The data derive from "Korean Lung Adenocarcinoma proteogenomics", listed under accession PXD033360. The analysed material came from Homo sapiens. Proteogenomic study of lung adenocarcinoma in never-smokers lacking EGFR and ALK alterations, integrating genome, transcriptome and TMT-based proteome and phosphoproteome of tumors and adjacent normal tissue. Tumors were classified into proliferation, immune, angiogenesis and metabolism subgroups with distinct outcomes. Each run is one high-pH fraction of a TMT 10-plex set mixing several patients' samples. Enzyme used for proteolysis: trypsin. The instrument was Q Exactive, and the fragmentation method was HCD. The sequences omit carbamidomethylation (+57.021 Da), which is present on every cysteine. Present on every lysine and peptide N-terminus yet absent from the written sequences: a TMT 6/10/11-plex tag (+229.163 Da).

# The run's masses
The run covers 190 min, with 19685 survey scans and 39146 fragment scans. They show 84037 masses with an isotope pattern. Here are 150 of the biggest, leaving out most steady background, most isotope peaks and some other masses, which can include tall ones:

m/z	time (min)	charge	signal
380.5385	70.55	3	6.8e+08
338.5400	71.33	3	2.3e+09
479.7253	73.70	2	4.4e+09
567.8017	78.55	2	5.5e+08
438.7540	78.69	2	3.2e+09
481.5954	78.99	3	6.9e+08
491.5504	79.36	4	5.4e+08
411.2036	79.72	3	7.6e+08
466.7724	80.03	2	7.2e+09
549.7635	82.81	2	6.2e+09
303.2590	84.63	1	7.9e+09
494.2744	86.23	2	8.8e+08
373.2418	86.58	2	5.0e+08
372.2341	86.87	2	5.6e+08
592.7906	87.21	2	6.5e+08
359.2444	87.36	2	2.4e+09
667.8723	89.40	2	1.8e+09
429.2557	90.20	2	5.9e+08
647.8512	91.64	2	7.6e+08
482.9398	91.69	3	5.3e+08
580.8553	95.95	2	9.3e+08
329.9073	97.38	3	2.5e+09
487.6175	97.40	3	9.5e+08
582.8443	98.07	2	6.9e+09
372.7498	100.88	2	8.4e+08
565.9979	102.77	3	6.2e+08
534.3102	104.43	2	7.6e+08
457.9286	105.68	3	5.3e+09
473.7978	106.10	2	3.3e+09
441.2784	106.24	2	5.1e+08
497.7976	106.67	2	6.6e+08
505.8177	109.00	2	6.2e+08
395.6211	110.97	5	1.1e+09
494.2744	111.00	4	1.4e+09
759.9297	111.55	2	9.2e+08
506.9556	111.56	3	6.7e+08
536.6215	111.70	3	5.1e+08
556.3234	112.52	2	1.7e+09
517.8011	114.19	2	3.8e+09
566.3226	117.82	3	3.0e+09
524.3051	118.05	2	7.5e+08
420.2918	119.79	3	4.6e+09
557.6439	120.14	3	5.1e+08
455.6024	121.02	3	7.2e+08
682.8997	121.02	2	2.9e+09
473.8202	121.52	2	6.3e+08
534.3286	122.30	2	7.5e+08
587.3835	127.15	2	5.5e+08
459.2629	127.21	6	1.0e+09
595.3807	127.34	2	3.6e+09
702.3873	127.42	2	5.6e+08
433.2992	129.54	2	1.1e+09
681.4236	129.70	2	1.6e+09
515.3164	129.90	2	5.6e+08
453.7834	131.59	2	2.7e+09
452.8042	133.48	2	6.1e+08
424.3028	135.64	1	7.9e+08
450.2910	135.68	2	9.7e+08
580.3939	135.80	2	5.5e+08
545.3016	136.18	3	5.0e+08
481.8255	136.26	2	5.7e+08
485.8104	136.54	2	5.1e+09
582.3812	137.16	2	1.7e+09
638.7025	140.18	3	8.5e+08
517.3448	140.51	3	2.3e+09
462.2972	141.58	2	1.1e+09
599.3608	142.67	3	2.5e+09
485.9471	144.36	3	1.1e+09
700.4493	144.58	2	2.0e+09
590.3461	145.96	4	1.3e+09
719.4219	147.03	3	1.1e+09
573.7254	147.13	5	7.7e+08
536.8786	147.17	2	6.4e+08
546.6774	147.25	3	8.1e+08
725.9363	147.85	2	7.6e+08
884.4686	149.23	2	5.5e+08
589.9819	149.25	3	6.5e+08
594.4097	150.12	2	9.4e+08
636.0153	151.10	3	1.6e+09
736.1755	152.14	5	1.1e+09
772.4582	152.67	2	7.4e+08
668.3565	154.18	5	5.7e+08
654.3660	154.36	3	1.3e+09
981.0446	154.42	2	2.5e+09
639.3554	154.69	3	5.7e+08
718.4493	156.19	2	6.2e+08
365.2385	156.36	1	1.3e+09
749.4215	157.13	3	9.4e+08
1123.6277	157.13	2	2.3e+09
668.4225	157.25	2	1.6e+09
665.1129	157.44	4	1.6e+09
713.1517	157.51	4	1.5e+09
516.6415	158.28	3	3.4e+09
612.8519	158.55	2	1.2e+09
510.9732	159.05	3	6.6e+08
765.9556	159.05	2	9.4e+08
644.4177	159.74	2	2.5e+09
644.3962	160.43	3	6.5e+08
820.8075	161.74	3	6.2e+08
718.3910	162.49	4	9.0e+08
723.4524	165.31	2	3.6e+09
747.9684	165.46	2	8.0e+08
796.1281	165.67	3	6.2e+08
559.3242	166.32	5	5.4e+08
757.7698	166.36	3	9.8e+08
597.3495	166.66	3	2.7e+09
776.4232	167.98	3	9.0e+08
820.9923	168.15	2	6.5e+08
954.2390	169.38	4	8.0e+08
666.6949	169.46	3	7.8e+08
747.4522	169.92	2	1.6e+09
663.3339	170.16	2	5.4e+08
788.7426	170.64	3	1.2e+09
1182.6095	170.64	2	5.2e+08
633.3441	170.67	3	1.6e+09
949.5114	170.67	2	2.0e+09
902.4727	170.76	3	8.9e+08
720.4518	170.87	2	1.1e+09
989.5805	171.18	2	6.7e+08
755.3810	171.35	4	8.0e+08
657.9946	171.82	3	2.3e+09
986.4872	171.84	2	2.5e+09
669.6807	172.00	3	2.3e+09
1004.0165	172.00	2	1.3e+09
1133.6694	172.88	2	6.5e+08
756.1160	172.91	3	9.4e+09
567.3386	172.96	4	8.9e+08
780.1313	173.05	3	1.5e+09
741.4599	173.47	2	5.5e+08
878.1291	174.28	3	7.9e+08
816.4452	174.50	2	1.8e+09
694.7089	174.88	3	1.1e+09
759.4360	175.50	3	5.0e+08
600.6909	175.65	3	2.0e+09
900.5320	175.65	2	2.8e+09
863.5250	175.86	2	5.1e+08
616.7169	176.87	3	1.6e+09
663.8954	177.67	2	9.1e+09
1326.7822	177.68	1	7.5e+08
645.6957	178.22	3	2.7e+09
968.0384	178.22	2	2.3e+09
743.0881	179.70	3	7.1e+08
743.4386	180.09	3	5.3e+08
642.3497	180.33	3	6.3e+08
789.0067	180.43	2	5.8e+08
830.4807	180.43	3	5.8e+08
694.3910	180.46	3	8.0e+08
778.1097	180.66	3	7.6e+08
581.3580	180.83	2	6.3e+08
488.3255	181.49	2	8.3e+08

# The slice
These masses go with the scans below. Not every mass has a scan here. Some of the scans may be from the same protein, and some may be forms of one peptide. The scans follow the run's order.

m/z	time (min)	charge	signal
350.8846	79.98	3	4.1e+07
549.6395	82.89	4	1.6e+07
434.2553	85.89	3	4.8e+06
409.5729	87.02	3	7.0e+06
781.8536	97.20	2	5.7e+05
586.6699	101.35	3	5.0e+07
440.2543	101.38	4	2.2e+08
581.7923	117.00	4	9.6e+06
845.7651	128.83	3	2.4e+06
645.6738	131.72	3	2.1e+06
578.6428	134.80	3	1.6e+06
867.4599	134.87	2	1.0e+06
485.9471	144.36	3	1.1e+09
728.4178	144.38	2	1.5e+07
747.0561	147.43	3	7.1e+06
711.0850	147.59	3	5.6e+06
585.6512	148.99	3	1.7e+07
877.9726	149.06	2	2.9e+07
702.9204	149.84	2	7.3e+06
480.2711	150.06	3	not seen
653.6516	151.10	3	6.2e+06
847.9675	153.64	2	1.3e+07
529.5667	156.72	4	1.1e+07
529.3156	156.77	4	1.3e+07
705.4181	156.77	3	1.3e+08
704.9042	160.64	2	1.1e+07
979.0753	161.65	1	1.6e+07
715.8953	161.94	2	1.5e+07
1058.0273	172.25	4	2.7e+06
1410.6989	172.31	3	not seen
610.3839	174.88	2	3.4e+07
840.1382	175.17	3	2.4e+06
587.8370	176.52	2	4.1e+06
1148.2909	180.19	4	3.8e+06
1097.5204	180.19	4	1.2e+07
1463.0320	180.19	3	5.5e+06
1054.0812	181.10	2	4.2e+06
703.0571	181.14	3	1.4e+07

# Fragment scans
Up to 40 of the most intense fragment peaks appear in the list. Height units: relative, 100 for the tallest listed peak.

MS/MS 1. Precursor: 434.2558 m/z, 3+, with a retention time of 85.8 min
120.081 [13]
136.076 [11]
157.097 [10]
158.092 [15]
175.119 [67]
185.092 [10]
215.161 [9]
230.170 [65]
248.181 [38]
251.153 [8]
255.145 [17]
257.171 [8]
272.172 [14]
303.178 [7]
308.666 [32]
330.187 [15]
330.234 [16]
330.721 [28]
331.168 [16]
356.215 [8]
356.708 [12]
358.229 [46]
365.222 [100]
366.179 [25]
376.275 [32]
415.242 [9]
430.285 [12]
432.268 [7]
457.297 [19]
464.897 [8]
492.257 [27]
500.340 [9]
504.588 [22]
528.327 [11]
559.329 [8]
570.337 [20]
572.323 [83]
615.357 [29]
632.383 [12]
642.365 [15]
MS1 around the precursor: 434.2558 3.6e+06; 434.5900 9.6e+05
Peaks accounted for: y1 at 175.12, y3 at 432.27, y5 at 632.38, y6 2+ at 365.22, b1 at 358.23, b2 at 457.30, b3 at 572.32, y1-NH3 at 158.09, y3-NH3 at 415.24, y4-NH3 at 528.33, y5-NH3 at 615.36, y6-H2O 2+ at 356.22, y6-NH3 2+ at 356.71, a1 at 330.23, int(PS-CO) at 157.10, int(PS) at 185.09, whole tag at 230.17
Possible peptides:
#1 QVDPSITRR, very high, 99%
Protein: Protein MEMO1 (MEMO1, Q9Y316)

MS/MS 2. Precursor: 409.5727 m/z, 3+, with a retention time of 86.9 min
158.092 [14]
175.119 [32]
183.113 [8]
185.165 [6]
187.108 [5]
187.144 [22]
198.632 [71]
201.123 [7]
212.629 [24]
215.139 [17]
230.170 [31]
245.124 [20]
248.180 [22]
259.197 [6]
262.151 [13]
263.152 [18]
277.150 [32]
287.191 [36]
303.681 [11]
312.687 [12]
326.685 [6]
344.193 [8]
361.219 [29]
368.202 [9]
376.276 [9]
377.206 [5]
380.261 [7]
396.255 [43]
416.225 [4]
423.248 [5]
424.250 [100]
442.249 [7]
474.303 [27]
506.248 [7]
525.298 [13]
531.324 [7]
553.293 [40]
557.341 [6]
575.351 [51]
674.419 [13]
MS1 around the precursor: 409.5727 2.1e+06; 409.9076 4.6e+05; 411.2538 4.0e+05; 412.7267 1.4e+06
Peaks accounted for: y1 at 175.12, y2 at 262.15, y3 at 361.22, y4 at 474.30, y5 at 575.35, y6 at 674.42, b1 at 287.19, b2 at 424.25, b2 2+ at 212.63, b3 at 553.29, b3 2+ at 277.15, b4 2+ at 326.69, b5 2+ at 377.21, y1-NH3 at 158.09, y2-NH3 at 245.12, y3-NH3 at 344.19, y5-H2O at 557.34, b5-H2O 2+ at 368.20, a1 at 259.20, a2 at 396.26, a3 at 525.30, int(VT-H2O) at 183.11, int(VS) at 187.11, int(TL-CO) at 187.14, int(VT) at 201.12, int(TL) at 215.14, whole tag at 230.17
Possible peptides:
#1 GHEVTLVSR, very high, 99%
Protein: Epimerase family protein SDR39U1 (SDR39U1, Q9NRG7)

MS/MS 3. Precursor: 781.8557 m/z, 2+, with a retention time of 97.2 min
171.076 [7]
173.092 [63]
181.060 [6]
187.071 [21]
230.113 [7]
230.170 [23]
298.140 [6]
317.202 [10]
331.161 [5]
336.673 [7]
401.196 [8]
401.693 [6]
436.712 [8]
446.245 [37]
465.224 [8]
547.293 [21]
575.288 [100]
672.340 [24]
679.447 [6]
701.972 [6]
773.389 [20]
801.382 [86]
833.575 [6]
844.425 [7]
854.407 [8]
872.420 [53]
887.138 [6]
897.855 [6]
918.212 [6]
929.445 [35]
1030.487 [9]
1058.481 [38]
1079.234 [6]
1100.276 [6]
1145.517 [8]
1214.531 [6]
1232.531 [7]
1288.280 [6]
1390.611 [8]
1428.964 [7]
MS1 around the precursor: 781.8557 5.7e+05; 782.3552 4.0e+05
Peaks accounted for: y2 at 173.09, y3 at 230.11, y4 at 331.16, b1 at 317.20, b2 at 446.25, b3 at 575.29, b4 at 672.34, b5 at 801.38, b6 at 872.42, b7 at 929.45, b8 at 1058.48, b9 at 1145.52, b12 at 1390.61, b6-H2O at 854.41, b10-H2O at 1214.53, a3 at 547.29, a5 at 773.39, a6 at 844.43, a8 at 1030.49, int(GE) at 187.07, int(PEA) at 298.14, whole tag at 230.17
Possible peptides:
#1 SEEPEAGESSTGGP, very high, 99%
Protein: Advanced glycosylation end product-specific receptor (AGER, Q15109)

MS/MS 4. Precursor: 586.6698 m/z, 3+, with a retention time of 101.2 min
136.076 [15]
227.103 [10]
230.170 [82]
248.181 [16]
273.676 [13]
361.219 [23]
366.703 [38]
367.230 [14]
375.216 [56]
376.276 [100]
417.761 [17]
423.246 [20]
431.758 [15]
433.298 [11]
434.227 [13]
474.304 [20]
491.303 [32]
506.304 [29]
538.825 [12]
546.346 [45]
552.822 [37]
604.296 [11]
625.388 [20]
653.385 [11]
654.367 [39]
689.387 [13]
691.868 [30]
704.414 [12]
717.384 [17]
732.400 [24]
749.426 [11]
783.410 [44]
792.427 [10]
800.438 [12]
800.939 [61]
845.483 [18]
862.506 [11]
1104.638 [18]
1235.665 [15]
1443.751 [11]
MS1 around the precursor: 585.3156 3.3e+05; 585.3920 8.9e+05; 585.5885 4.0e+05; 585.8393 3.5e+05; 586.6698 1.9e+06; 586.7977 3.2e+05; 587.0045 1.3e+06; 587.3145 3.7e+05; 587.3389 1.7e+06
Peaks accounted for: y1 at 376.28, y2 at 491.30, y3 at 654.37, y4 at 783.41, y8 at 1235.67, b1 at 367.23, b4 at 749.43, b4 2+ at 375.22, b5 at 862.51, b5 2+ at 431.76, b7 at 1104.64, b7 2+ at 552.82, b9 2+ at 691.87, b2-NH3 at 506.30, b4-NH3 at 732.40, b4-NH3 2+ at 366.70, b5-NH3 at 845.48, b5-NH3 2+ at 423.25, int(PE) at 227.10, Y immonium at 136.08, whole tag at 230.17
Possible peptides:
#1 HRPELIEYDK, very high, 99%
Protein: Alpha-actinin-4 (ACTN4, O43707)

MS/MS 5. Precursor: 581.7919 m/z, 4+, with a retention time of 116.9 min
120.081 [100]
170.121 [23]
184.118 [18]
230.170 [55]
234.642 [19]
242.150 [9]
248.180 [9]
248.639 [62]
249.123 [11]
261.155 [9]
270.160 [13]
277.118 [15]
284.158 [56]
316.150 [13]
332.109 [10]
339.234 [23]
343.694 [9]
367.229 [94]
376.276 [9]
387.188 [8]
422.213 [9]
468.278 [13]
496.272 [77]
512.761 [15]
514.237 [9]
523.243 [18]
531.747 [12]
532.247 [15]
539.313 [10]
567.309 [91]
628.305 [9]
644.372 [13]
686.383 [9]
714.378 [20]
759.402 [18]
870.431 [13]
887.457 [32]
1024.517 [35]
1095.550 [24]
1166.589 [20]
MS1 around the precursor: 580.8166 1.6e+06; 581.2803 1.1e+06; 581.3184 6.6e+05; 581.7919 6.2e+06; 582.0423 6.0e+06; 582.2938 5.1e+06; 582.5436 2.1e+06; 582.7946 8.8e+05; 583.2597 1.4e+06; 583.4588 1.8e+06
Peaks accounted for: y5 at 644.37, y6 at 759.40, y7 at 887.46, y8 at 1024.52, y8 2+ at 512.76, y9 at 1095.55, y10 at 1166.59, b1 at 367.23, b1 2+ at 184.12, b2 at 496.27, b2 2+ at 248.64, b3 at 567.31, b3 2+ at 284.16, b4 at 714.38, b5 2+ at 422.21, b7 2+ at 523.24, y2-H2O at 242.15, y7-NH3 at 870.43, b7-H2O 2+ at 514.24, a1 at 339.23, a2 at 468.28, a3 at 539.31, a4 at 686.38, int(FE-CO) at 249.12, int(FE) at 277.12, int(SDL) at 316.15, int(ESD) at 332.11, int(SDLA) at 387.19, F immonium at 120.08, whole tag at 230.17
Possible peptides:
#1 HEAFESDLAAHQDRVEQI, very high, 99%
Protein: Alpha-actinin-4 (ACTN4, O43707) (or a close relative)

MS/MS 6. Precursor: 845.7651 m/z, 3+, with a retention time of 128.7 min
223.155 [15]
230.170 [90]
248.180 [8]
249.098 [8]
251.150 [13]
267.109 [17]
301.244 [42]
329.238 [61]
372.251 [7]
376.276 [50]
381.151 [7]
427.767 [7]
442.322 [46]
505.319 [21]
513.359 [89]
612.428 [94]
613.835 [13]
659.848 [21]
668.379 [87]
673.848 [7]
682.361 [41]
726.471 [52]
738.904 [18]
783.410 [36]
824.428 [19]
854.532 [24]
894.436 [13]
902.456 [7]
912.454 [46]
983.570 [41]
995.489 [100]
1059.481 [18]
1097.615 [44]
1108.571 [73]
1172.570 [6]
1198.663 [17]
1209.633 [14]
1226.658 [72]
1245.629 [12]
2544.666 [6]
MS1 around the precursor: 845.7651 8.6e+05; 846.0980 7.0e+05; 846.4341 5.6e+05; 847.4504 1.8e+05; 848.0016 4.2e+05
Peaks accounted for: y1 at 376.28, y2 at 505.32, y3 at 668.38, y4 at 783.41, y5 at 912.45, y6 at 1059.48, y7 at 1172.57, b1 at 329.24, b2 at 442.32, b3 at 513.36, b4 at 612.43, b5 at 726.47, b6 at 854.53, b7 at 983.57, b8 at 1097.62, b9 at 1226.66, b10 2+ at 682.36, b11 2+ at 738.90, y5-H2O at 894.44, y6-CH4SO at 995.49, y7-CH4SO at 1108.57, y8-CH4SO at 1245.63, b9-NH3 at 1209.63, b10-NH3 2+ at 673.85, a1 at 301.24, a9 at 1198.66, precursor-CH4SO 3+ at 824.43, int(HL-CO) at 223.16, int(EH-H2O) at 249.10, int(HL) at 251.15, int(EH) at 267.11, int(NEH) at 381.15, whole tag at 230.17
Possible peptides:
#1 VLAVNQENEHLM[+15.9949]EDYEK, very high, 99%
Protein: Alpha-actinin-4 (ACTN4, O43707)

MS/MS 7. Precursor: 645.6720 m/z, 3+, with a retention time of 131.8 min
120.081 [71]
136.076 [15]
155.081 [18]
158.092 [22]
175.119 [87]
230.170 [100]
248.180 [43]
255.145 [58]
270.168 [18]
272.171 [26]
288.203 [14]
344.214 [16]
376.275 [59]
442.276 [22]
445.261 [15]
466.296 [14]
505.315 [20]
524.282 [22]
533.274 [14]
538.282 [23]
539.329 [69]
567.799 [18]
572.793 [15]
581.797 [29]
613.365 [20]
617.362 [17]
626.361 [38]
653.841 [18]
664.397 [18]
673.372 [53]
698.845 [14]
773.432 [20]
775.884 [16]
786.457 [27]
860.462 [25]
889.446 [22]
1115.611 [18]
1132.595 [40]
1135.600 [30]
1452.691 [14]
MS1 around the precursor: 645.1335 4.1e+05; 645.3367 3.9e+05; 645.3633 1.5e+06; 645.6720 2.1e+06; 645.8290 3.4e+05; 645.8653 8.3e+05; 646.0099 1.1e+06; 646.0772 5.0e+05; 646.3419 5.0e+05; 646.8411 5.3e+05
Peaks accounted for: y1 at 175.12, y2 at 272.17, y4 at 442.28, y5 at 539.33, y5 2+ at 270.17, y6 at 626.36, y7 at 773.43, y8 at 860.46, y13 at 1452.69, b7 2+ at 538.28, b8 2+ at 581.80, b10 2+ at 698.85, b12 2+ at 775.88, y1-NH3 at 158.09, y2-NH3 at 255.15, b2-NH3 at 466.30, b4-NH3 at 664.40, b8-H2O 2+ at 572.79, int(PG) at 155.08, F immonium at 120.08, whole tag at 230.17
Possible peptides:
#1 PRPTFSCSFSPGLPR, very high, 99%
Protein: Advanced glycosylation end product-specific receptor (AGER, Q15109)

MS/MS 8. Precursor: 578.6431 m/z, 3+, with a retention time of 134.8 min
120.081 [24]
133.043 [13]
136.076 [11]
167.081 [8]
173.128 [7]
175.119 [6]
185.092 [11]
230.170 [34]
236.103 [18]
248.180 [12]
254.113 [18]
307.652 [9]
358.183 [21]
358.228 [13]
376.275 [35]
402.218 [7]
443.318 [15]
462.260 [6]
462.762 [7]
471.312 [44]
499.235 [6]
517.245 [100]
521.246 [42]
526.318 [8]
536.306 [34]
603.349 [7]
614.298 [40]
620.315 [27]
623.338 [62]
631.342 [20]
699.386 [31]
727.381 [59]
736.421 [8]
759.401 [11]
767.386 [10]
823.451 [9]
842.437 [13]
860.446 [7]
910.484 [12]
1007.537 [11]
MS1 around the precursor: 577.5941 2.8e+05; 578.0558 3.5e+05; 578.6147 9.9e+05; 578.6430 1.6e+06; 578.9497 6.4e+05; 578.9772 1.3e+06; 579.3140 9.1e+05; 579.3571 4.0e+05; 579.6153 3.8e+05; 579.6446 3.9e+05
Peaks accounted for: y1 at 376.28, y2 at 536.31, y3 at 623.34, y4 at 736.42, y5 at 823.45, y6 at 910.48, y7 at 1007.54, b2 at 402.22, b3 at 517.25, b4 at 614.30, b5 at 727.38, b3-H2O at 499.24, a5 at 699.39, int(PS-H2O) at 167.08, int(PS) at 185.09, C(cam) immonium at 133.04, whole tag at 230.17
Possible peptides:
#1 DGDPLPSSLSCK, very high, 99%
Protein: Diphosphomevalonate decarboxylase (MVD, P53602)

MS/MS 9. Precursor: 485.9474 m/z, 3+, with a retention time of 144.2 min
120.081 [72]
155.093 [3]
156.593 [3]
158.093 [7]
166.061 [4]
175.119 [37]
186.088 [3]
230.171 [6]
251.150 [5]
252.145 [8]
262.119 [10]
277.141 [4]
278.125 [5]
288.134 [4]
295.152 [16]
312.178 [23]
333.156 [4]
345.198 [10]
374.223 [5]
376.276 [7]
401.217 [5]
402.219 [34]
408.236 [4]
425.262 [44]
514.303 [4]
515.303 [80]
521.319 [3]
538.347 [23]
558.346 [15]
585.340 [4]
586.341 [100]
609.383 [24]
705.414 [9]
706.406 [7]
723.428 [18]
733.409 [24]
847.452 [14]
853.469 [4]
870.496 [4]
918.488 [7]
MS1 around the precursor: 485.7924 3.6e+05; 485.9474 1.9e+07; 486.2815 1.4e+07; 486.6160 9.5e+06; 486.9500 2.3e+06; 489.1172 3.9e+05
Peaks accounted for: y1 at 175.12, y2 at 312.18, y2 2+ at 156.59, y3 at 425.26, y4 at 538.35, y5 at 609.38, y6 at 723.43, y7 at 870.50, b1 at 345.20, b2 at 402.22, b3 at 515.30, b4 at 586.34, b5 at 733.41, b6 at 847.45, b7 at 918.49, y1-NH3 at 158.09, y2-NH3 at 295.15, y3-NH3 at 408.24, y4-NH3 at 521.32, y6-NH3 at 706.41, y7-NH3 at 853.47, a2 at 374.22, a4 at 558.35, a5 at 705.41, int(NA) at 186.09, int(IH) at 251.15, int(FN) at 262.12, int(AFN) at 333.16, F immonium at 120.08, whole tag at 230.17
Possible peptides:
#1 DGLAFNALIHR, very high, 99%
Protein: Alpha-actinin-4 (ACTN4, O43707) (or a close relative)

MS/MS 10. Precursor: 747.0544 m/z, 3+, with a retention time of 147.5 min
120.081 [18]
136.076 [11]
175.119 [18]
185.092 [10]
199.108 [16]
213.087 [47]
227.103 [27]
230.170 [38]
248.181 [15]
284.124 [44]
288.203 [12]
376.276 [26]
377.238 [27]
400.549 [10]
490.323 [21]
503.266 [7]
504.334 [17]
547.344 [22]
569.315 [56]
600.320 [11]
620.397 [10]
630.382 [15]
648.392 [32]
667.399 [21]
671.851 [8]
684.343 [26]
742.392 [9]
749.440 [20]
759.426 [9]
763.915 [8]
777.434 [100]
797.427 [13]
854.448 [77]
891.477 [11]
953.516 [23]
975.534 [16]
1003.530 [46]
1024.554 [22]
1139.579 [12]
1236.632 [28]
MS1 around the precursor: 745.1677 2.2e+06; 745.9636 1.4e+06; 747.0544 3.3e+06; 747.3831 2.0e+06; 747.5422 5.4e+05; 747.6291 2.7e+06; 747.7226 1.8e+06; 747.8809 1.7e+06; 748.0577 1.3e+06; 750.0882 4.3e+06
Peaks accounted for: y1 at 175.12, y2 at 288.20, y5 at 569.32, y6 at 684.34, y7 at 797.43, y8 at 854.45, y9 at 953.52, y10 at 1024.55, y11 at 1139.58, y12 at 1236.63, b1 at 377.24, b2 at 490.32, b3 at 547.34, b4 at 648.39, b5 at 777.43, b7 at 1003.53, b4-H2O at 630.38, b5-H2O at 759.43, a4 at 620.40, a5 at 749.44, a7 at 975.53, int(PD-CO) at 185.09, int(EP-CO) at 199.11, int(PD) at 213.09, int(EP) at 227.10, int(PDA) at 284.12, F immonium at 120.08, whole tag at 230.17
Possible peptides:
#1 FLGTEPEPDAVGLDSGHIR, very high, 99%
Protein: Thiosulfate sulfurtransferase (TST, Q16762)

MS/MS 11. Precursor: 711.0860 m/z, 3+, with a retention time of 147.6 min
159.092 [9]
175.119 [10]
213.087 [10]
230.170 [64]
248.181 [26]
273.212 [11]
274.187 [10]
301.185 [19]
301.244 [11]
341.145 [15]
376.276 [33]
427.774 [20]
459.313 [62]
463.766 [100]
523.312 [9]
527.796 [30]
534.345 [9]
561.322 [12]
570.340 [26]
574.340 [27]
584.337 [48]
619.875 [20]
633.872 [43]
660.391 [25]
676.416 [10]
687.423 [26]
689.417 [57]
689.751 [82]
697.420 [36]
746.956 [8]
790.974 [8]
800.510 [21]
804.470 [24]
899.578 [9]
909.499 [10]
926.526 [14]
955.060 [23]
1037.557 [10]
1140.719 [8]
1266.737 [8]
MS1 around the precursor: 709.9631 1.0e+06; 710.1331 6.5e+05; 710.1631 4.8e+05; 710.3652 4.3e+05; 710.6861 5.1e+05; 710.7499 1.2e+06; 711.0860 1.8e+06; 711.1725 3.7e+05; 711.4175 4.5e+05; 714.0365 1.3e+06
Peaks accounted for: y1 at 376.28, y2 at 523.31, b4 2+ at 301.19, b7 at 926.53, b7 2+ at 463.77, b8 2+ at 527.80, b9 2+ at 584.34, b10 at 1266.74, b10 2+ at 633.87, b12 2+ at 746.96, b13 2+ at 804.47, y2-CH4SO at 459.31, y3-CH4SO at 574.34, y4-CH4SO at 687.42, y5-CH4SO at 800.51, y6-CH4SO at 899.58, y8-CH4SO at 1140.72, b5-NH3 at 697.42, b7-NH3 at 909.50, b8-NH3 at 1037.56, precursor-CH4SO 3+ at 689.42, int(PDQ) at 341.15, whole tag at 230.17, precursor-CH4SO 3+ isotope at 689.75
Possible peptides:
#1 GTGRIPDQLVILDM[+15.9949]K at M+1, very high, 99%
Protein: Transmembrane emp24 domain-containing protein 10 (TMED10, P49755)

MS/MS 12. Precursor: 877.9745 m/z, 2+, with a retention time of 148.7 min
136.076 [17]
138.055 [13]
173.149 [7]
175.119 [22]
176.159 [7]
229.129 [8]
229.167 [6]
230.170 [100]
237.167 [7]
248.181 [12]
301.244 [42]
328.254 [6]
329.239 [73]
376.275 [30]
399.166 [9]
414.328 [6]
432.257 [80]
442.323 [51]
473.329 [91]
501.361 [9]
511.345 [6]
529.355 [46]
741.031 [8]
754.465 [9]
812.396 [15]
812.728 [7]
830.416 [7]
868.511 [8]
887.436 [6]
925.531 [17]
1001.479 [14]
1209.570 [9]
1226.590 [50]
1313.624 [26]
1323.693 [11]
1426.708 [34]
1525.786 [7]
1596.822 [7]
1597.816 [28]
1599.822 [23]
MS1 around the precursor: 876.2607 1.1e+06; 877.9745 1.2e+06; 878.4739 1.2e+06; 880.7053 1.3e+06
Peaks accounted for: y1 at 175.12, y4 at 432.26, y7 at 830.42, y8 at 887.44, y10 at 1001.48, y12 at 1226.59, y13 at 1313.62, y14 at 1426.71, b1 at 329.24, b2 at 442.32, b3 at 529.36, b5 at 754.47, b7 at 868.51, b8 at 925.53, b11 at 1323.69, y2-NH3 at 229.13, y12-NH3 at 1209.57, b3-H2O at 511.35, a1 at 301.24, a2 at 414.33, a3 at 501.36, int(PWD) at 399.17, whole tag at 230.17
Possible peptides:
#1 VLSPQGGGPWDSVAR, very high, 99%
Protein: Advanced glycosylation end product-specific receptor (AGER, Q15109)

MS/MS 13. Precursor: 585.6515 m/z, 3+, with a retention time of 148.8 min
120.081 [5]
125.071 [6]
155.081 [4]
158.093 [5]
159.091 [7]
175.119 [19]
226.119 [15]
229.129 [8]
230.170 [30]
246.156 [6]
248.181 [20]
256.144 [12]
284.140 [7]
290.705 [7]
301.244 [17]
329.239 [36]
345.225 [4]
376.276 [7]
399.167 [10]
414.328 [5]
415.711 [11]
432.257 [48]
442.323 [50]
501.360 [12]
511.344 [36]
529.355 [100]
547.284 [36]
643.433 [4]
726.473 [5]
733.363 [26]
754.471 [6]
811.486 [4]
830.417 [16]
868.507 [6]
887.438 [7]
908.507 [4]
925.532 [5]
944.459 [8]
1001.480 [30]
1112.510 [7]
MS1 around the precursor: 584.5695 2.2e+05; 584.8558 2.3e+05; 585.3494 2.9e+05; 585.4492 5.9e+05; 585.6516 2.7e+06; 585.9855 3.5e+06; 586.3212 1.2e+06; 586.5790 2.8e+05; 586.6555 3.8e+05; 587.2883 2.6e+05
Same neutral mass as scan 12, at another charge and at about the same time. The peaks in common include that scan's b5, b7, b8, y1, y4, y7, y8 and y10.
Peaks accounted for: y1 at 175.12, y2 at 246.16, y3 at 345.23, y4 at 432.26, y5 at 547.28, y6 at 733.36, y7 at 830.42, y7 2+ at 415.71, y8 at 887.44, y9 at 944.46, y10 at 1001.48, b1 at 329.24, b2 at 442.32, b3 at 529.36, b5 at 754.47, b6 at 811.49, b7 at 868.51, b8 at 925.53, y1-NH3 at 158.09, y2-NH3 at 229.13, y11-NH3 at 1112.51, b3-H2O at 511.34, b8-NH3 at 908.51, a1 at 301.24, a2 at 414.33, a3 at 501.36, a5 at 726.47, int(GP) at 155.08, int(PQ) at 226.12, int(PW-CO) at 256.14, int(PW) at 284.14, int(PWD) at 399.17, W immonium at 159.09, whole tag at 230.17
Possible peptides:
#1 VLSPQGGGPWDSVAR, very high, 99%
Protein: Advanced glycosylation end product-specific receptor (AGER, Q15109)

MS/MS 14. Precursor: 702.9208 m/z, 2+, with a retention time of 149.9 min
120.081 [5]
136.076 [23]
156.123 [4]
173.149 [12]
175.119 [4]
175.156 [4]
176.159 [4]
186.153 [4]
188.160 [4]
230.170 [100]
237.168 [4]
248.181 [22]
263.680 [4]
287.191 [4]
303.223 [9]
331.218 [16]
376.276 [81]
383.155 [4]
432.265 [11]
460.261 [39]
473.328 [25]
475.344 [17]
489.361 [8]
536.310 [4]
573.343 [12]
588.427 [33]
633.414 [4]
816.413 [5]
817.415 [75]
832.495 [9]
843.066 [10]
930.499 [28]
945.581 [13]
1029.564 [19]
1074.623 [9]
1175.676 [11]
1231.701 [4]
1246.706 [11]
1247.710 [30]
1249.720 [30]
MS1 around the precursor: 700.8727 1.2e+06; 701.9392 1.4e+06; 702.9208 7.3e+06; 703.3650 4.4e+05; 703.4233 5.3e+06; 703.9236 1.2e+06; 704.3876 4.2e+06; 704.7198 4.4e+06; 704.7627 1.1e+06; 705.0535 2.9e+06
Peaks accounted for: y1 at 376.28, y2 at 475.34, y3 at 588.43, y5 at 832.50, y6 at 945.58, y7 at 1074.62, b1 at 331.22, b2 at 460.26, b3 at 573.34, b5 at 817.42, b6 at 930.50, b7 at 1029.56, a1 at 303.22, a2 at 432.27, whole tag at 230.17
Possible peptides:
#1 TELEDLVK, very high, 99%
Protein: Chordin-like protein 1 (CHRDL1, Q9BU40)

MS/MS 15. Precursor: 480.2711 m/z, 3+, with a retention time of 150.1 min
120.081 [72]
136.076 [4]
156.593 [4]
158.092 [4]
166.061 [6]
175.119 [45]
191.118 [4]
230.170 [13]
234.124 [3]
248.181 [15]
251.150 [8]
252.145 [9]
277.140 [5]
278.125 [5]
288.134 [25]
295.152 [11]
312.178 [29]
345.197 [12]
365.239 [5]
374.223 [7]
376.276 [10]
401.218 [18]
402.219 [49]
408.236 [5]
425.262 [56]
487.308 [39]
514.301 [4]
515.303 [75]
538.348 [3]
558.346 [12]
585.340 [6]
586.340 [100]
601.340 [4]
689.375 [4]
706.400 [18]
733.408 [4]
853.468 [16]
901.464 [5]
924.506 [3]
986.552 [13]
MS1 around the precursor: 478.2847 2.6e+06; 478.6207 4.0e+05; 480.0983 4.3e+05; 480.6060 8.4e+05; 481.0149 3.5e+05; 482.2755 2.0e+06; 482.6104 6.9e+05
Compared with scan 9, the neutral mass is about 17.03 Da lighter. Shared peaks include that scan's b3, b4, b5, y1, y2, y2 2+, y3 and y4. Shifted by that mass: scan 9's b7 to 901.46, y6 to 706.40, y7 to 853.47.
Peaks accounted for: y1 at 175.12, y2 at 312.18, y2 2+ at 156.59, y3 at 425.26, y4 at 538.35, y6 at 706.40, y7 at 853.47, y8 at 924.51, b1 at 345.20, b2 at 402.22, b3 at 515.30, b4 at 586.34, b5 at 733.41, b7 at 901.46, y1-NH3 at 158.09, y2-NH3 at 295.15, y3-NH3 at 408.24, y6-NH3 at 689.38, a2 at 374.22, a3 at 487.31, a4 at 558.35, int(IH) at 251.15, F immonium at 120.08, whole tag at 230.17
Possible peptides:
#1 DGLAFN[-17.0265]ALIHR, moderate, 75%
#2 none of these, very low, 25%
Protein: Alpha-actinin-4 (ACTN4, O43707) (or a close relative), if the peptide is right

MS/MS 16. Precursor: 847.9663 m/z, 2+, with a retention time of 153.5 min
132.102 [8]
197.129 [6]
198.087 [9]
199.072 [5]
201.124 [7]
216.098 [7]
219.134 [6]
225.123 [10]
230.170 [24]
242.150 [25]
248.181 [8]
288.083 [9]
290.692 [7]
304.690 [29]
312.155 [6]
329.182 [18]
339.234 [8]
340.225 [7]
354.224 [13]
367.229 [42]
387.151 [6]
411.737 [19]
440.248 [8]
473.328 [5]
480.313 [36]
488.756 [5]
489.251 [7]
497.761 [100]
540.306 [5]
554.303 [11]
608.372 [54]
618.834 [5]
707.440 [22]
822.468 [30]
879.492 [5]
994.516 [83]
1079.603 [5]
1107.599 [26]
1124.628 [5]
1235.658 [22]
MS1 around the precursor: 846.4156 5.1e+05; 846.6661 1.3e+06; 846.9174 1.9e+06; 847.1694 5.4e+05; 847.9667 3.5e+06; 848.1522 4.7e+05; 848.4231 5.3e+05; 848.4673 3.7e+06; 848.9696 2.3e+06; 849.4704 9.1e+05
Peaks accounted for: -
Possible peptides: not identified

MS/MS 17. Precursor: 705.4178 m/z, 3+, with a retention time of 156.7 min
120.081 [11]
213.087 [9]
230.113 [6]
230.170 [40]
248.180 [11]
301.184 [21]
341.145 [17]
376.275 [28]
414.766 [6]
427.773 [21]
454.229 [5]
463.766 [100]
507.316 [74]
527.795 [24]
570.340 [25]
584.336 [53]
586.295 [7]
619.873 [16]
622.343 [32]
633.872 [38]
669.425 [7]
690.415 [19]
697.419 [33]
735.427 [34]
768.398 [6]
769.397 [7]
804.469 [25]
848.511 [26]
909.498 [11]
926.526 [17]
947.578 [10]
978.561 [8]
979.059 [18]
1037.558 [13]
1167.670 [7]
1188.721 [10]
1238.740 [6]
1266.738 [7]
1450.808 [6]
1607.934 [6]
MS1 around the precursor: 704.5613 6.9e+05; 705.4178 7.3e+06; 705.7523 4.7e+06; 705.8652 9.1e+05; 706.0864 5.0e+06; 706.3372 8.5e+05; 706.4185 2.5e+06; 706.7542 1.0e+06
Peaks accounted for: y1 at 376.28, y2 at 507.32, y3 at 622.34, y4 at 735.43, y5 at 848.51, y6 at 947.58, y8 at 1188.72, b4 2+ at 301.18, b7 at 926.53, b7 2+ at 463.77, b8 2+ at 527.80, b9 at 1167.67, b9 2+ at 584.34, b10 at 1266.74, b10 2+ at 633.87, b11 2+ at 690.42, b13 at 1607.93, b13 2+ at 804.47, b5-NH3 at 697.42, b7-NH3 at 909.50, b8-NH3 at 1037.56, a10 at 1238.74, int(PD) at 213.09, int(PDQ) at 341.15, int(IPDQ) at 454.23, whole tag at 230.17
Possible peptides:
#1 GTGRIPDQLVILDMK, very high, 99%
Protein: Transmembrane emp24 domain-containing protein 10 (TMED10, P49755)

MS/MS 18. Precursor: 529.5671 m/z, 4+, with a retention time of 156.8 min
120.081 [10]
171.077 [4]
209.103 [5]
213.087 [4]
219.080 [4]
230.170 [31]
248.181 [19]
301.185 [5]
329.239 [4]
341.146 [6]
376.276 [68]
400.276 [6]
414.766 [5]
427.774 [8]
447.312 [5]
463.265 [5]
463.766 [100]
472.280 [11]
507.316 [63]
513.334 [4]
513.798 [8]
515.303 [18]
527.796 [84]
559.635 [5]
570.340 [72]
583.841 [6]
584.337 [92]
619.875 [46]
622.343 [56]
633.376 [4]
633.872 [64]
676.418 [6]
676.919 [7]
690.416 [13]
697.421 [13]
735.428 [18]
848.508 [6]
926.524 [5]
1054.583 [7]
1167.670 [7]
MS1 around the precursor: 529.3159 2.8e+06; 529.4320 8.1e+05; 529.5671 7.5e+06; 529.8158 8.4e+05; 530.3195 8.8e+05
Peaks accounted for: y1 at 376.28, y2 at 507.32, y3 at 622.34, y4 at 735.43, y5 at 848.51, b4 2+ at 301.19, b7 at 926.52, b7 2+ at 463.77, b8 at 1054.58, b8 2+ at 527.80, b9 at 1167.67, b9 2+ at 584.34, b10 2+ at 633.87, b11 2+ at 690.42, b5-NH3 at 697.42, int(PD) at 213.09, int(PDQ) at 341.15, whole tag at 230.17
Possible peptides:
#1 GTGRIPDQLVILDMK at M+1, very high, 99%
Protein: Transmembrane emp24 domain-containing protein 10 (TMED10, P49755)

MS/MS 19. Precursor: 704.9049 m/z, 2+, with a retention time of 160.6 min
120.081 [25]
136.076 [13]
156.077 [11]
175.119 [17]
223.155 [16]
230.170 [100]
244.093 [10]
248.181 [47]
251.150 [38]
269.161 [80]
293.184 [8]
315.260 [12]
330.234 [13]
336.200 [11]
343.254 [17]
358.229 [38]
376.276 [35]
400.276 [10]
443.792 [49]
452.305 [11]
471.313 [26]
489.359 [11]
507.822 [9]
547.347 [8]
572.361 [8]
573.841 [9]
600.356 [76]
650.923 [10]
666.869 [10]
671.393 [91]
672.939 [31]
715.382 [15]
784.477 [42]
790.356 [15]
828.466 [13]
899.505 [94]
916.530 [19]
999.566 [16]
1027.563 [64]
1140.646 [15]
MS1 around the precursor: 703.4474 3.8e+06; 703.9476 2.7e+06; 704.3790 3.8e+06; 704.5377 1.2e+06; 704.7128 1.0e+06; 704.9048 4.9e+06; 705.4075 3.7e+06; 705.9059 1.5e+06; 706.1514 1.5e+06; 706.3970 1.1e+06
Peaks accounted for: y2 at 269.16, b1 at 358.23, b2 at 471.31, b3 at 600.36, b4 at 671.39, b5 at 784.48, b6 at 899.51, b7 at 1027.56, b8 at 1140.65, y2-H2O at 251.15, a1 at 330.23, a3 at 572.36, a7 at 999.57, int(DQ) at 244.09, whole tag at 230.17
Possible peptides:
#1 QLEAIDQLHL, very high, 99%
Protein: Alpha-actinin-4 (ACTN4, O43707)

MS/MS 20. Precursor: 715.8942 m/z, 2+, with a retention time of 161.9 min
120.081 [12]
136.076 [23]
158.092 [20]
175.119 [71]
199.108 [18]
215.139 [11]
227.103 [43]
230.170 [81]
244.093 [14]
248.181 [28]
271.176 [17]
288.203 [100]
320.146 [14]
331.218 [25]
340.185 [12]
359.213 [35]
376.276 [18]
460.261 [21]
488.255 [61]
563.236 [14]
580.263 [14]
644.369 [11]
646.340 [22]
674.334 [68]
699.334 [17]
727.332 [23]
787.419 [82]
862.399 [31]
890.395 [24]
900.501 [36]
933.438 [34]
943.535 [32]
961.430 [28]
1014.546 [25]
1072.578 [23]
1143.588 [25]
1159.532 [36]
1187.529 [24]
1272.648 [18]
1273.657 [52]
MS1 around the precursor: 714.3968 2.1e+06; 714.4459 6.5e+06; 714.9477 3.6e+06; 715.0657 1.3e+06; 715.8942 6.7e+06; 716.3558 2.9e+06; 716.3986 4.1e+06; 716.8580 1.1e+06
Peaks accounted for: y1 at 175.12, y2 at 288.20, y5 at 644.37, y7 at 943.54, y8 at 1072.58, b1 at 359.21, b2 at 488.26, b3 at 674.33, b4 at 787.42, b5 at 900.50, b6 at 1014.55, b7 at 1143.59, y1-NH3 at 158.09, y2-NH3 at 271.18, a1 at 331.22, a2 at 460.26, a3 at 646.34, int(NE) at 244.09, whole tag at 230.17
Possible peptides:
#1 EEWLLNEIR, very high, 99%
Protein: Alpha-actinin-4 (ACTN4, O43707) (or a close relative)

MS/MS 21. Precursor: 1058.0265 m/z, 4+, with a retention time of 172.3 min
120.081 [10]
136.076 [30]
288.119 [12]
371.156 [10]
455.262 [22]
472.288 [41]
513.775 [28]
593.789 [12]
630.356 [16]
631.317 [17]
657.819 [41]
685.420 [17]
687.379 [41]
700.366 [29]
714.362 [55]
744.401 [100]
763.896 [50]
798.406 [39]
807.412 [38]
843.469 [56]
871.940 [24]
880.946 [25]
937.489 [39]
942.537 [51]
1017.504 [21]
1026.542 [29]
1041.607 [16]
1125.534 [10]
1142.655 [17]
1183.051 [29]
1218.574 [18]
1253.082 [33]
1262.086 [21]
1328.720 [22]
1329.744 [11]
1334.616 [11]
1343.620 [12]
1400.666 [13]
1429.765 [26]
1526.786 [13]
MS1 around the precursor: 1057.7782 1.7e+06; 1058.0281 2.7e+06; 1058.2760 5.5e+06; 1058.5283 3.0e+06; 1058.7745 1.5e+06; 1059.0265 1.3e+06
Peaks accounted for: y4 at 472.29, y6 at 630.36, y7 at 687.38, y8 at 744.40, y9 at 843.47, y10 at 942.54, y11 at 1041.61, y12 at 1142.66, y14 at 1328.72, y15 at 1429.77, b4 at 685.42, b7 at 1026.54, b7 2+ at 513.78, b8 2+ at 593.79, b10 2+ at 657.82, b11 2+ at 714.36, b12 at 1526.79, b12 2+ at 763.90, b13 2+ at 807.41, b14 2+ at 880.95, b15 2+ at 937.49, b16 2+ at 1017.50, b18 2+ at 1125.53, b19 2+ at 1183.05, b20 2+ at 1218.57, b21 2+ at 1262.09, b22 2+ at 1343.62, y4-NH3 at 455.26, b13-H2O 2+ at 798.41, b14-H2O 2+ at 871.94, b21-H2O 2+ at 1253.08, b22-H2O 2+ at 1334.62, int(TGE) at 288.12, F immonium at 120.08, Y immonium at 136.08
Possible peptides:
#1 RLGEPEDCAGIVSFLCSEDASYITGETVVVGGGTPSRL at M+1, very high, 99%
Protein: Dehydrogenase/reductase SDR family member 4 (DHRS4, Q9BTZ2)

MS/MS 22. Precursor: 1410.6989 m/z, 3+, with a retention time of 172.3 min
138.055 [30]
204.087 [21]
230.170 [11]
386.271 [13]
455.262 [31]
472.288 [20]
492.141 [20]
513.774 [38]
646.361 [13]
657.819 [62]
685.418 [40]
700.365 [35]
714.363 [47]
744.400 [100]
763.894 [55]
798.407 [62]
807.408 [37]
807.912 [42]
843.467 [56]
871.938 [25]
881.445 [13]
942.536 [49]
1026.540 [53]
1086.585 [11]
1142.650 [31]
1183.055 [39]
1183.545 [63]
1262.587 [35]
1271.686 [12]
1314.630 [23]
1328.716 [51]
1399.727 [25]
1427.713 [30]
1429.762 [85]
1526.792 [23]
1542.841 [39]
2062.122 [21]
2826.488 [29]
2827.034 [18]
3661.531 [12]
Peaks accounted for: y4 at 472.29, y8 at 744.40, y9 at 843.47, y10 at 942.54, y12 at 1142.65, y13 at 1271.69, y14 at 1328.72, y15 at 1429.76, y16 at 1542.84, b1 at 386.27, b4 at 685.42, b7 at 1026.54, b7 2+ at 513.77, b10 at 1314.63, b10 2+ at 657.82, b11 at 1427.71, b11 2+ at 714.36, b12 at 1526.79, b12 2+ at 763.89, b13 2+ at 807.41, b19 2+ at 1183.06, y4-NH3 at 455.26, b13-H2O 2+ at 798.41, b14-H2O 2+ at 871.94, a11 at 1399.73, int(CSED) at 492.14, whole tag at 230.17, b13 2+ isotope at 807.91
Possible peptides:
#1 RLGEPEDCAGIVSFLCSEDASYITGETVVVGGGTPSRL at M+2, high, 90%
Protein: Dehydrogenase/reductase SDR family member 4 (DHRS4, Q9BTZ2)

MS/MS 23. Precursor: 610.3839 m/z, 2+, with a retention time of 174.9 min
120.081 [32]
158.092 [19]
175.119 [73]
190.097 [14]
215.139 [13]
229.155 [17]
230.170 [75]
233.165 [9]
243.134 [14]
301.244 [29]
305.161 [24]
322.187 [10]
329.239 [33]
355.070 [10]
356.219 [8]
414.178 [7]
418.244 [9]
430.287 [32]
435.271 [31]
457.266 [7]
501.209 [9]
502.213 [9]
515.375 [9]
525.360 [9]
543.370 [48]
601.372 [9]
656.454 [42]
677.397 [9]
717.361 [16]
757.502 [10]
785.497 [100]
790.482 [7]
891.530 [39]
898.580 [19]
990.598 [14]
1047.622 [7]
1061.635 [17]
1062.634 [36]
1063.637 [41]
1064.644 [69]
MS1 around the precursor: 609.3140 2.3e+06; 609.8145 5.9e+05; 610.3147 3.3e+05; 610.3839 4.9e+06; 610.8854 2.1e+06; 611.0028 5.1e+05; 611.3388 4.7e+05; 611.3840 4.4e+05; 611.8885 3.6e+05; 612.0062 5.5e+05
Peaks accounted for: y1 at 175.12, y2 at 322.19, y3 at 435.27, y5 at 677.40, y6 at 790.48, y7 at 891.53, b1 at 329.24, b2 at 430.29, b3 at 543.37, b4 at 656.45, b5 at 785.50, b6 at 898.58, y1-NH3 at 158.09, y2-NH3 at 305.16, y3-NH3 at 418.24, b3-H2O at 525.36, a1 at 301.24, a3 at 515.38, a5 at 757.50, int(TI) at 215.14, int(LE) at 243.13, int(ILE) at 356.22, int(TILE) at 457.27, F immonium at 120.08, whole tag at 230.17
Possible peptides:
#1 VTILELFR, very high, 99%
Protein: Solute carrier family 2, facilitated glucose transporter member 1 (SLC2A1, P11166)

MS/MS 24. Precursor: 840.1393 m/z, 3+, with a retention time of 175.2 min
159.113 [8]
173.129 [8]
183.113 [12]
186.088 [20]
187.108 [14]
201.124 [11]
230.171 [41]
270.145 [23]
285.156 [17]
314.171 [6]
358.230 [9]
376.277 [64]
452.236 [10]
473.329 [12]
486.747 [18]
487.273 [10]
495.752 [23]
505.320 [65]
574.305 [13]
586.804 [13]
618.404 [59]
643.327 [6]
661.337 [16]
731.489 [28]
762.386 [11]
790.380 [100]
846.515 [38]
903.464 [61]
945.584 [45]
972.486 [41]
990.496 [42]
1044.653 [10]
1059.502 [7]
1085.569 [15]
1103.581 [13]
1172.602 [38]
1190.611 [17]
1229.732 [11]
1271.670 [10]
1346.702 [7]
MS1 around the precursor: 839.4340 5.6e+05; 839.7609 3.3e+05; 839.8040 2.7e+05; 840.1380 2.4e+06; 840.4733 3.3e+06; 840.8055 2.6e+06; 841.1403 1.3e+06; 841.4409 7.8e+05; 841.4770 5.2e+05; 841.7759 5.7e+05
Peaks accounted for: y1 at 376.28, y2 at 505.32, y3 at 618.40, y4 at 731.49, y5 at 846.52, y6 at 945.58, y7 at 1044.65, y9 at 1229.73, b1 at 358.23, b2 at 487.27, b3 at 574.31, b4 at 661.34, b5 at 790.38, b6 at 903.46, b7 at 990.50, b8 at 1103.58, b9 at 1190.61, b11 at 1346.70, b4-H2O at 643.33, b7-H2O at 972.49, b8-H2O at 1085.57, b9-H2O at 1172.60, b10-H2O at 1271.67, a5 at 762.39, int(SV-CO) at 159.11, int(IS-CO) at 173.13, int(IS-H2O) at 183.11, int(GQ) at 186.09, int(SV) at 187.11, int(IS) at 201.12, int(VGQ) at 285.16, int(VVD) at 314.17, whole tag at 230.17
Possible peptides:
#1 QESSEISLSVGQVVDIIEK, very high, 99%
Protein: SH3 and PX domain-containing protein 2B (SH3PXD2B, A1X283)

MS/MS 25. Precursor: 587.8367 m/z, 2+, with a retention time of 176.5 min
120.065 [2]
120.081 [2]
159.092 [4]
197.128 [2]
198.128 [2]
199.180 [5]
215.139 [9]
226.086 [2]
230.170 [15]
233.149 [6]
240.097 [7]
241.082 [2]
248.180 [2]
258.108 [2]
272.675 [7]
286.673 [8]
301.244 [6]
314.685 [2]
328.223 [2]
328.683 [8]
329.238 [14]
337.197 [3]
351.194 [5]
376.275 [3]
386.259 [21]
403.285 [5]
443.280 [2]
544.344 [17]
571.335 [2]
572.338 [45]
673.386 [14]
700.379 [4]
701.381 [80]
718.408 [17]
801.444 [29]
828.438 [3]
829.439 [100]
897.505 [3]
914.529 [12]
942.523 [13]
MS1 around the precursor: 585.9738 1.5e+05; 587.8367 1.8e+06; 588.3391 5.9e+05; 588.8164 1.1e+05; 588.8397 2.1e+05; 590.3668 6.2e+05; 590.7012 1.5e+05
Peaks accounted for: y1 at 120.07, y2 at 233.15, b1 at 329.24, b2 at 386.26, b3 at 572.34, b4 at 701.38, b5 at 829.44, b6 at 942.52, y2-H2O at 215.14, y3-H2O at 328.22, a1 at 301.24, a3 at 544.34, a4 at 673.39, a5 at 801.44, a6 at 914.53, int(EQ-H2O) at 240.10, int(EQ) at 258.11, W immonium at 159.09, whole tag at 230.17
Possible peptides:
#1 VGWEQLLT, very high, 99%
Protein: Alpha-actinin-4 (ACTN4, O43707) (or a close relative)

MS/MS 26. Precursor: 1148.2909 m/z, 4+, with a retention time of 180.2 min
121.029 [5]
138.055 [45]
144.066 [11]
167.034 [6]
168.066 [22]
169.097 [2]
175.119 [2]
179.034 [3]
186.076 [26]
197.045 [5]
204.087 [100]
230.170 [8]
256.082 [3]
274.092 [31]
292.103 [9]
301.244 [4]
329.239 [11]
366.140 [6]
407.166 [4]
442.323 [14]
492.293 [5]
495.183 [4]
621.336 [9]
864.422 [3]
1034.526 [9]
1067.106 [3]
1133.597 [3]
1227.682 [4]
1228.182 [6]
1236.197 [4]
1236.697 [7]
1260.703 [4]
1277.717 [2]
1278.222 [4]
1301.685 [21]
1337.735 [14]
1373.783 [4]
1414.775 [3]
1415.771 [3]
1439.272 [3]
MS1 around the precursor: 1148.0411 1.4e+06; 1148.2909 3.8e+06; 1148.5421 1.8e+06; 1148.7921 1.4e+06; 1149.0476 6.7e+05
Peaks accounted for: y1 at 175.12, y4 at 492.29, y5 at 621.34, y7 at 864.42, y9 at 1034.53, y10 at 1133.60, y12 at 1301.69, y13 at 1414.78, b1 at 329.24, b2 at 442.32, a1 at 301.24, oxonium HexNAc fragment at 138.06, oxonium HexNAc fragment at 144.07, oxonium HexNAc-2H2O at 168.07, oxonium HexNAc-H2O at 186.08, oxonium HexNAc at 204.09, oxonium NeuAc-H2O at 274.09, oxonium NeuAc at 292.10, oxonium HexHexNAc at 366.14, Y0 2+ at 1236.20, Y1 2+ at 1337.74, Y2 2+ at 1439.27, int(PA) at 169.10, whole tag at 230.17, Y0 2+ isotope at 1236.70, y13 isotope at 1415.77
Possible peptides:
#1 VLPN[+2116.7564]GSLFLPAVGIQDEGIFR at M+2, high, 90%
Protein: Advanced glycosylation end product-specific receptor (AGER, Q15109)

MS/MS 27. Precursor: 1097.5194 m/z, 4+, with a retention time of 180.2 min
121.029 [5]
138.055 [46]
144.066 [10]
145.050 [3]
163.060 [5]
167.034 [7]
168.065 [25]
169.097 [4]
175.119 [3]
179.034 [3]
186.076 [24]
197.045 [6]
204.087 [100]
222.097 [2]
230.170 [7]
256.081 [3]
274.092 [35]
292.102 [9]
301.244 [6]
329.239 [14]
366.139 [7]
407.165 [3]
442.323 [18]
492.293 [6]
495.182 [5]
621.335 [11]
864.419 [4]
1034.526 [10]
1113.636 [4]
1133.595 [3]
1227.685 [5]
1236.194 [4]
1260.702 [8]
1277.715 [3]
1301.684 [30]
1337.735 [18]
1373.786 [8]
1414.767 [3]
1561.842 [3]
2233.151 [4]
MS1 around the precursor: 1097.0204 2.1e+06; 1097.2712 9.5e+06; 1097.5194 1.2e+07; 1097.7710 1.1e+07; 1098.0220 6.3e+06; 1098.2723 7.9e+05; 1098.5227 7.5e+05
Peaks accounted for: y1 at 175.12, y4 at 492.29, y5 at 621.34, y7 at 864.42, y9 at 1034.53, y10 at 1133.60, y12 at 1301.68, y13 at 1414.77, y14 at 1561.84, b1 at 329.24, b2 at 442.32, a1 at 301.24, oxonium HexNAc fragment at 138.06, oxonium HexNAc fragment at 144.07, oxonium HexNAc-2H2O at 168.07, oxonium HexNAc-H2O at 186.08, oxonium HexNAc at 204.09, oxonium NeuAc-H2O at 274.09, oxonium NeuAc at 292.10, oxonium HexHexNAc at 366.14, Y0 2+ at 1236.19, Y1 2+ at 1337.74, int(PA) at 169.10, whole tag at 230.17
Possible peptides:
#1 VLPN[+1913.6770]GSLFLPAVGIQDEGIFR at M+2, high, 90%
Protein: Advanced glycosylation end product-specific receptor (AGER, Q15109)

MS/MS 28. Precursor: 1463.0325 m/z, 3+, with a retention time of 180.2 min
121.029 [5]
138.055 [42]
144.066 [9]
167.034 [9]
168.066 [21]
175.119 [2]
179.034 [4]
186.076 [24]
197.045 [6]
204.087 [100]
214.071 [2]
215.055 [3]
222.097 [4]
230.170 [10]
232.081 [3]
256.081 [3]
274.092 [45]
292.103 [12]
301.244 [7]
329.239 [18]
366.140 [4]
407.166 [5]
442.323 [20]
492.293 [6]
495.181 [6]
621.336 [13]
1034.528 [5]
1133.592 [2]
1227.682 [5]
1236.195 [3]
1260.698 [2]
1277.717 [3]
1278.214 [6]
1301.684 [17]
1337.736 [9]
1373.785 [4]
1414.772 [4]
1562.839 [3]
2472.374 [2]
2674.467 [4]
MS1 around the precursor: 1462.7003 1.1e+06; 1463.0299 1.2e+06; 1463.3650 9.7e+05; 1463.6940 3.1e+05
Peaks accounted for: y1 at 175.12, y4 at 492.29, y5 at 621.34, y9 at 1034.53, y10 at 1133.59, y12 at 1301.68, y13 at 1414.77, b1 at 329.24, b2 at 442.32, a1 at 301.24, oxonium HexNAc fragment at 138.06, oxonium HexNAc fragment at 144.07, oxonium HexNAc-2H2O at 168.07, oxonium HexNAc-H2O at 186.08, oxonium HexNAc at 204.09, oxonium NeuAc-H2O at 274.09, oxonium NeuAc at 292.10, oxonium HexHexNAc at 366.14, Y0 2+ at 1236.20, Y1 2+ at 1337.74, Y1 at 2674.47, whole tag at 230.17
Possible peptides:
#1 VLPN[+1913.6770]GSLFLPAVGIQDEGIFR at M+2, high, 90%
Protein: Advanced glycosylation end product-specific receptor (AGER, Q15109)

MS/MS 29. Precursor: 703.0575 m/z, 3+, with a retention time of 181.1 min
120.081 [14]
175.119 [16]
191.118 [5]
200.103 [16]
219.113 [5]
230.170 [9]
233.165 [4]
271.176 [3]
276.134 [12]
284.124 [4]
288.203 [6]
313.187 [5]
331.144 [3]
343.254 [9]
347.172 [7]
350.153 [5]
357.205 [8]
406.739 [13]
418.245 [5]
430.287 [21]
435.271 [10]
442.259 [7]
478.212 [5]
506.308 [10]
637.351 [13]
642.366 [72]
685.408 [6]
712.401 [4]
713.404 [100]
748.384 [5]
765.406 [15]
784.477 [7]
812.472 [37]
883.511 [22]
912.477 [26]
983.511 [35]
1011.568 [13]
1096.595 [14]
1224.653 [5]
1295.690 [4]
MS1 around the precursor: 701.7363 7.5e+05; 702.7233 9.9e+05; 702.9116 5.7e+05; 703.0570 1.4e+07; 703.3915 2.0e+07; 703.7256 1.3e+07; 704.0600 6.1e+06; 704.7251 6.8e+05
Peaks accounted for: y1 at 175.12, y2 at 288.20, y3 at 435.27, y4 at 506.31, y5 at 637.35, y6 at 765.41, y7 at 912.48, y8 at 983.51, y9 at 1096.60, y10 at 1224.65, y11 at 1295.69, b1 at 343.25, b2 at 430.29, b4 at 642.37, b5 at 713.40, b6 at 812.47, b7 at 883.51, b8 at 1011.57, y2-NH3 at 271.18, y3-NH3 at 418.25, y6-NH3 at 748.38, a5 at 685.41, a6 at 784.48, int(AF-CO) at 191.12, int(AQ) at 200.10, int(AF) at 219.11, int(FQ) at 276.13, int(PDA) at 284.12, int(AQL) at 313.19, int(QMA) at 331.14, int(AFQ) at 347.17, int(MAF) at 350.15, int(AFQM) at 478.21, F immonium at 120.08, whole tag at 230.17
Possible peptides:
#1 LSPDAVAQLAFQMAFLR, very high, 99%
Protein: Carnitine O-palmitoyltransferase 2, mitochondrial (CPT2, P23786)

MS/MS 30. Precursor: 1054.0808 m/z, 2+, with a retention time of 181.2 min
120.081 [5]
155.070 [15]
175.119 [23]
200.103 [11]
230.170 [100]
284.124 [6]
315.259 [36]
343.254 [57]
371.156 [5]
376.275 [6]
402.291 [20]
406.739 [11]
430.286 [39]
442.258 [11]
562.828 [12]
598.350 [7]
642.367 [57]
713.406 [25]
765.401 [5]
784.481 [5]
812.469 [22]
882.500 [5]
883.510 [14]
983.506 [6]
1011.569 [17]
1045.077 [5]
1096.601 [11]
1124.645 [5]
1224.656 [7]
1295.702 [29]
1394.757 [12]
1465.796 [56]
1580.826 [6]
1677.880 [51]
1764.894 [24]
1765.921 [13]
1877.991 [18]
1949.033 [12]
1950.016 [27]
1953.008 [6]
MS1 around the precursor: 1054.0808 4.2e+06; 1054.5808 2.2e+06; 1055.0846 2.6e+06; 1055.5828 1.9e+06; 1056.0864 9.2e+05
The same neutral mass as scan 29, at another charge and at about the same time. Recurring here: that scan's b7, b8, y1, y6, y8, y9, y10 and y11.
Peaks accounted for: y1 at 175.12, y6 at 765.40, y8 at 983.51, y9 at 1096.60, y10 at 1224.66, y11 at 1295.70, y12 at 1394.76, y13 at 1465.80, y14 at 1580.83, y15 at 1677.88, y16 at 1764.89, b1 at 343.25, b2 at 430.29, b4 at 642.37, b5 at 713.41, b6 at 812.47, b7 at 883.51, b8 at 1011.57, b9 at 1124.65, a1 at 315.26, a2 at 402.29, a6 at 784.48, precursor-H2O 2+ at 1045.08, int(AQ) at 200.10, int(PDA) at 284.12, int(SPDA) at 371.16, F immonium at 120.08, whole tag at 230.17
Possible peptides:
#1 LSPDAVAQLAFQMAFLR, very high, 99%
Protein: Carnitine O-palmitoyltransferase 2, mitochondrial (CPT2, P23786)

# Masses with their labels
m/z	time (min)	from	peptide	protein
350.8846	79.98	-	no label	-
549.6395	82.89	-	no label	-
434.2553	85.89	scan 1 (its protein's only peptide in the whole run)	QVDPSITRR	MEMO1 (rests on one peptide)
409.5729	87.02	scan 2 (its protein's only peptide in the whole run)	GHEVTLVSR	SDR39U1 (rests on one peptide)
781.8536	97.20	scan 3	SEEPEAGESSTGGP	AGER
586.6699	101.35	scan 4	HRPELIEYDK	ACTN4
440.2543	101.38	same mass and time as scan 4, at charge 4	HRPELIEYDK	ACTN4
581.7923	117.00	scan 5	HEAFESDLAAHQDRVEQI	ACTN4 (or a close relative)
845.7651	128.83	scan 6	VLAVNQENEHLM[+15.9949]EDYEK	ACTN4
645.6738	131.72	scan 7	PRPTFSCSFSPGLPR	AGER
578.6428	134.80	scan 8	DGDPLPSSLSCK	MVD
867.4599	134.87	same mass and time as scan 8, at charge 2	DGDPLPSSLSCK	MVD
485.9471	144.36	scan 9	DGLAFNALIHR	ACTN4 (or a close relative)
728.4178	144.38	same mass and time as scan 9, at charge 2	DGLAFNALIHR	ACTN4 (or a close relative)
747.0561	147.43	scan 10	FLGTEPEPDAVGLDSGHIR	TST
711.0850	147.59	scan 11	GTGRIPDQLVILDM[+15.9949]K at M+1	TMED10
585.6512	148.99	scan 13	VLSPQGGGPWDSVAR	AGER
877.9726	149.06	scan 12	VLSPQGGGPWDSVAR	AGER
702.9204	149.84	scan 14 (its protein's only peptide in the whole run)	TELEDLVK	CHRDL1 (rests on one peptide)
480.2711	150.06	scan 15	DGLAFN[-17.0265]ALIHR (uncertain)	ACTN4 (or a close relative), if the peptide is right
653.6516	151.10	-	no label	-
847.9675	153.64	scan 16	no label	-
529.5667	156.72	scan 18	GTGRIPDQLVILDMK at M+1	TMED10
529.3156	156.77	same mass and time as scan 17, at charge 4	GTGRIPDQLVILDMK	TMED10
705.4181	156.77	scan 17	GTGRIPDQLVILDMK	TMED10
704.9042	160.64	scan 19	QLEAIDQLHL	ACTN4
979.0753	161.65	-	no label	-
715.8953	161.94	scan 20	EEWLLNEIR	ACTN4 (or a close relative)
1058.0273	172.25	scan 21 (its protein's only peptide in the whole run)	RLGEPEDCAGIVSFLCSEDASYITGETVVVGGGTPSRL at M+1	DHRS4 (rests on one peptide)
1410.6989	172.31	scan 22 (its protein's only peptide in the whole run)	RLGEPEDCAGIVSFLCSEDASYITGETVVVGGGTPSRL at M+2	DHRS4 (rests on one peptide)
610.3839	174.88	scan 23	VTILELFR	SLC2A1
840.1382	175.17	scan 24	QESSEISLSVGQVVDIIEK	SH3PXD2B
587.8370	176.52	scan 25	VGWEQLLT	ACTN4 (or a close relative)
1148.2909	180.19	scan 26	VLPN[+2116.7564]GSLFLPAVGIQDEGIFR at M+2	AGER
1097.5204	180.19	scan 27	VLPN[+1913.6770]GSLFLPAVGIQDEGIFR at M+2	AGER
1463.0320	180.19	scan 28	VLPN[+1913.6770]GSLFLPAVGIQDEGIFR at M+2	AGER
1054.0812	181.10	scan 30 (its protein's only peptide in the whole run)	LSPDAVAQLAFQMAFLR	CPT2 (rests on one peptide)
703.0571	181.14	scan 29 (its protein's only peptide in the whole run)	LSPDAVAQLAFQMAFLR	CPT2 (rests on one peptide)

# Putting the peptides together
- Scans 3, 7, 12, 13, 26, 27 and 28: 4 peptides of Advanced glycosylation end product-specific receptor (AGER, Q15109). These scans cover residues 63-98, 202-216 and 391-404 of its 404 residues.
- Scans 4, 5, 6, 9, 19, 20 and 25: 7 peptides of Alpha-actinin-4 (ACTN4, O43707). These scans cover residues 194-214, 284-300, 398-406, 456-473, 522-531 and 734-741 of its 911 residues. 4 of the peptides could also come from a close relative. Scan 15 may belong here too.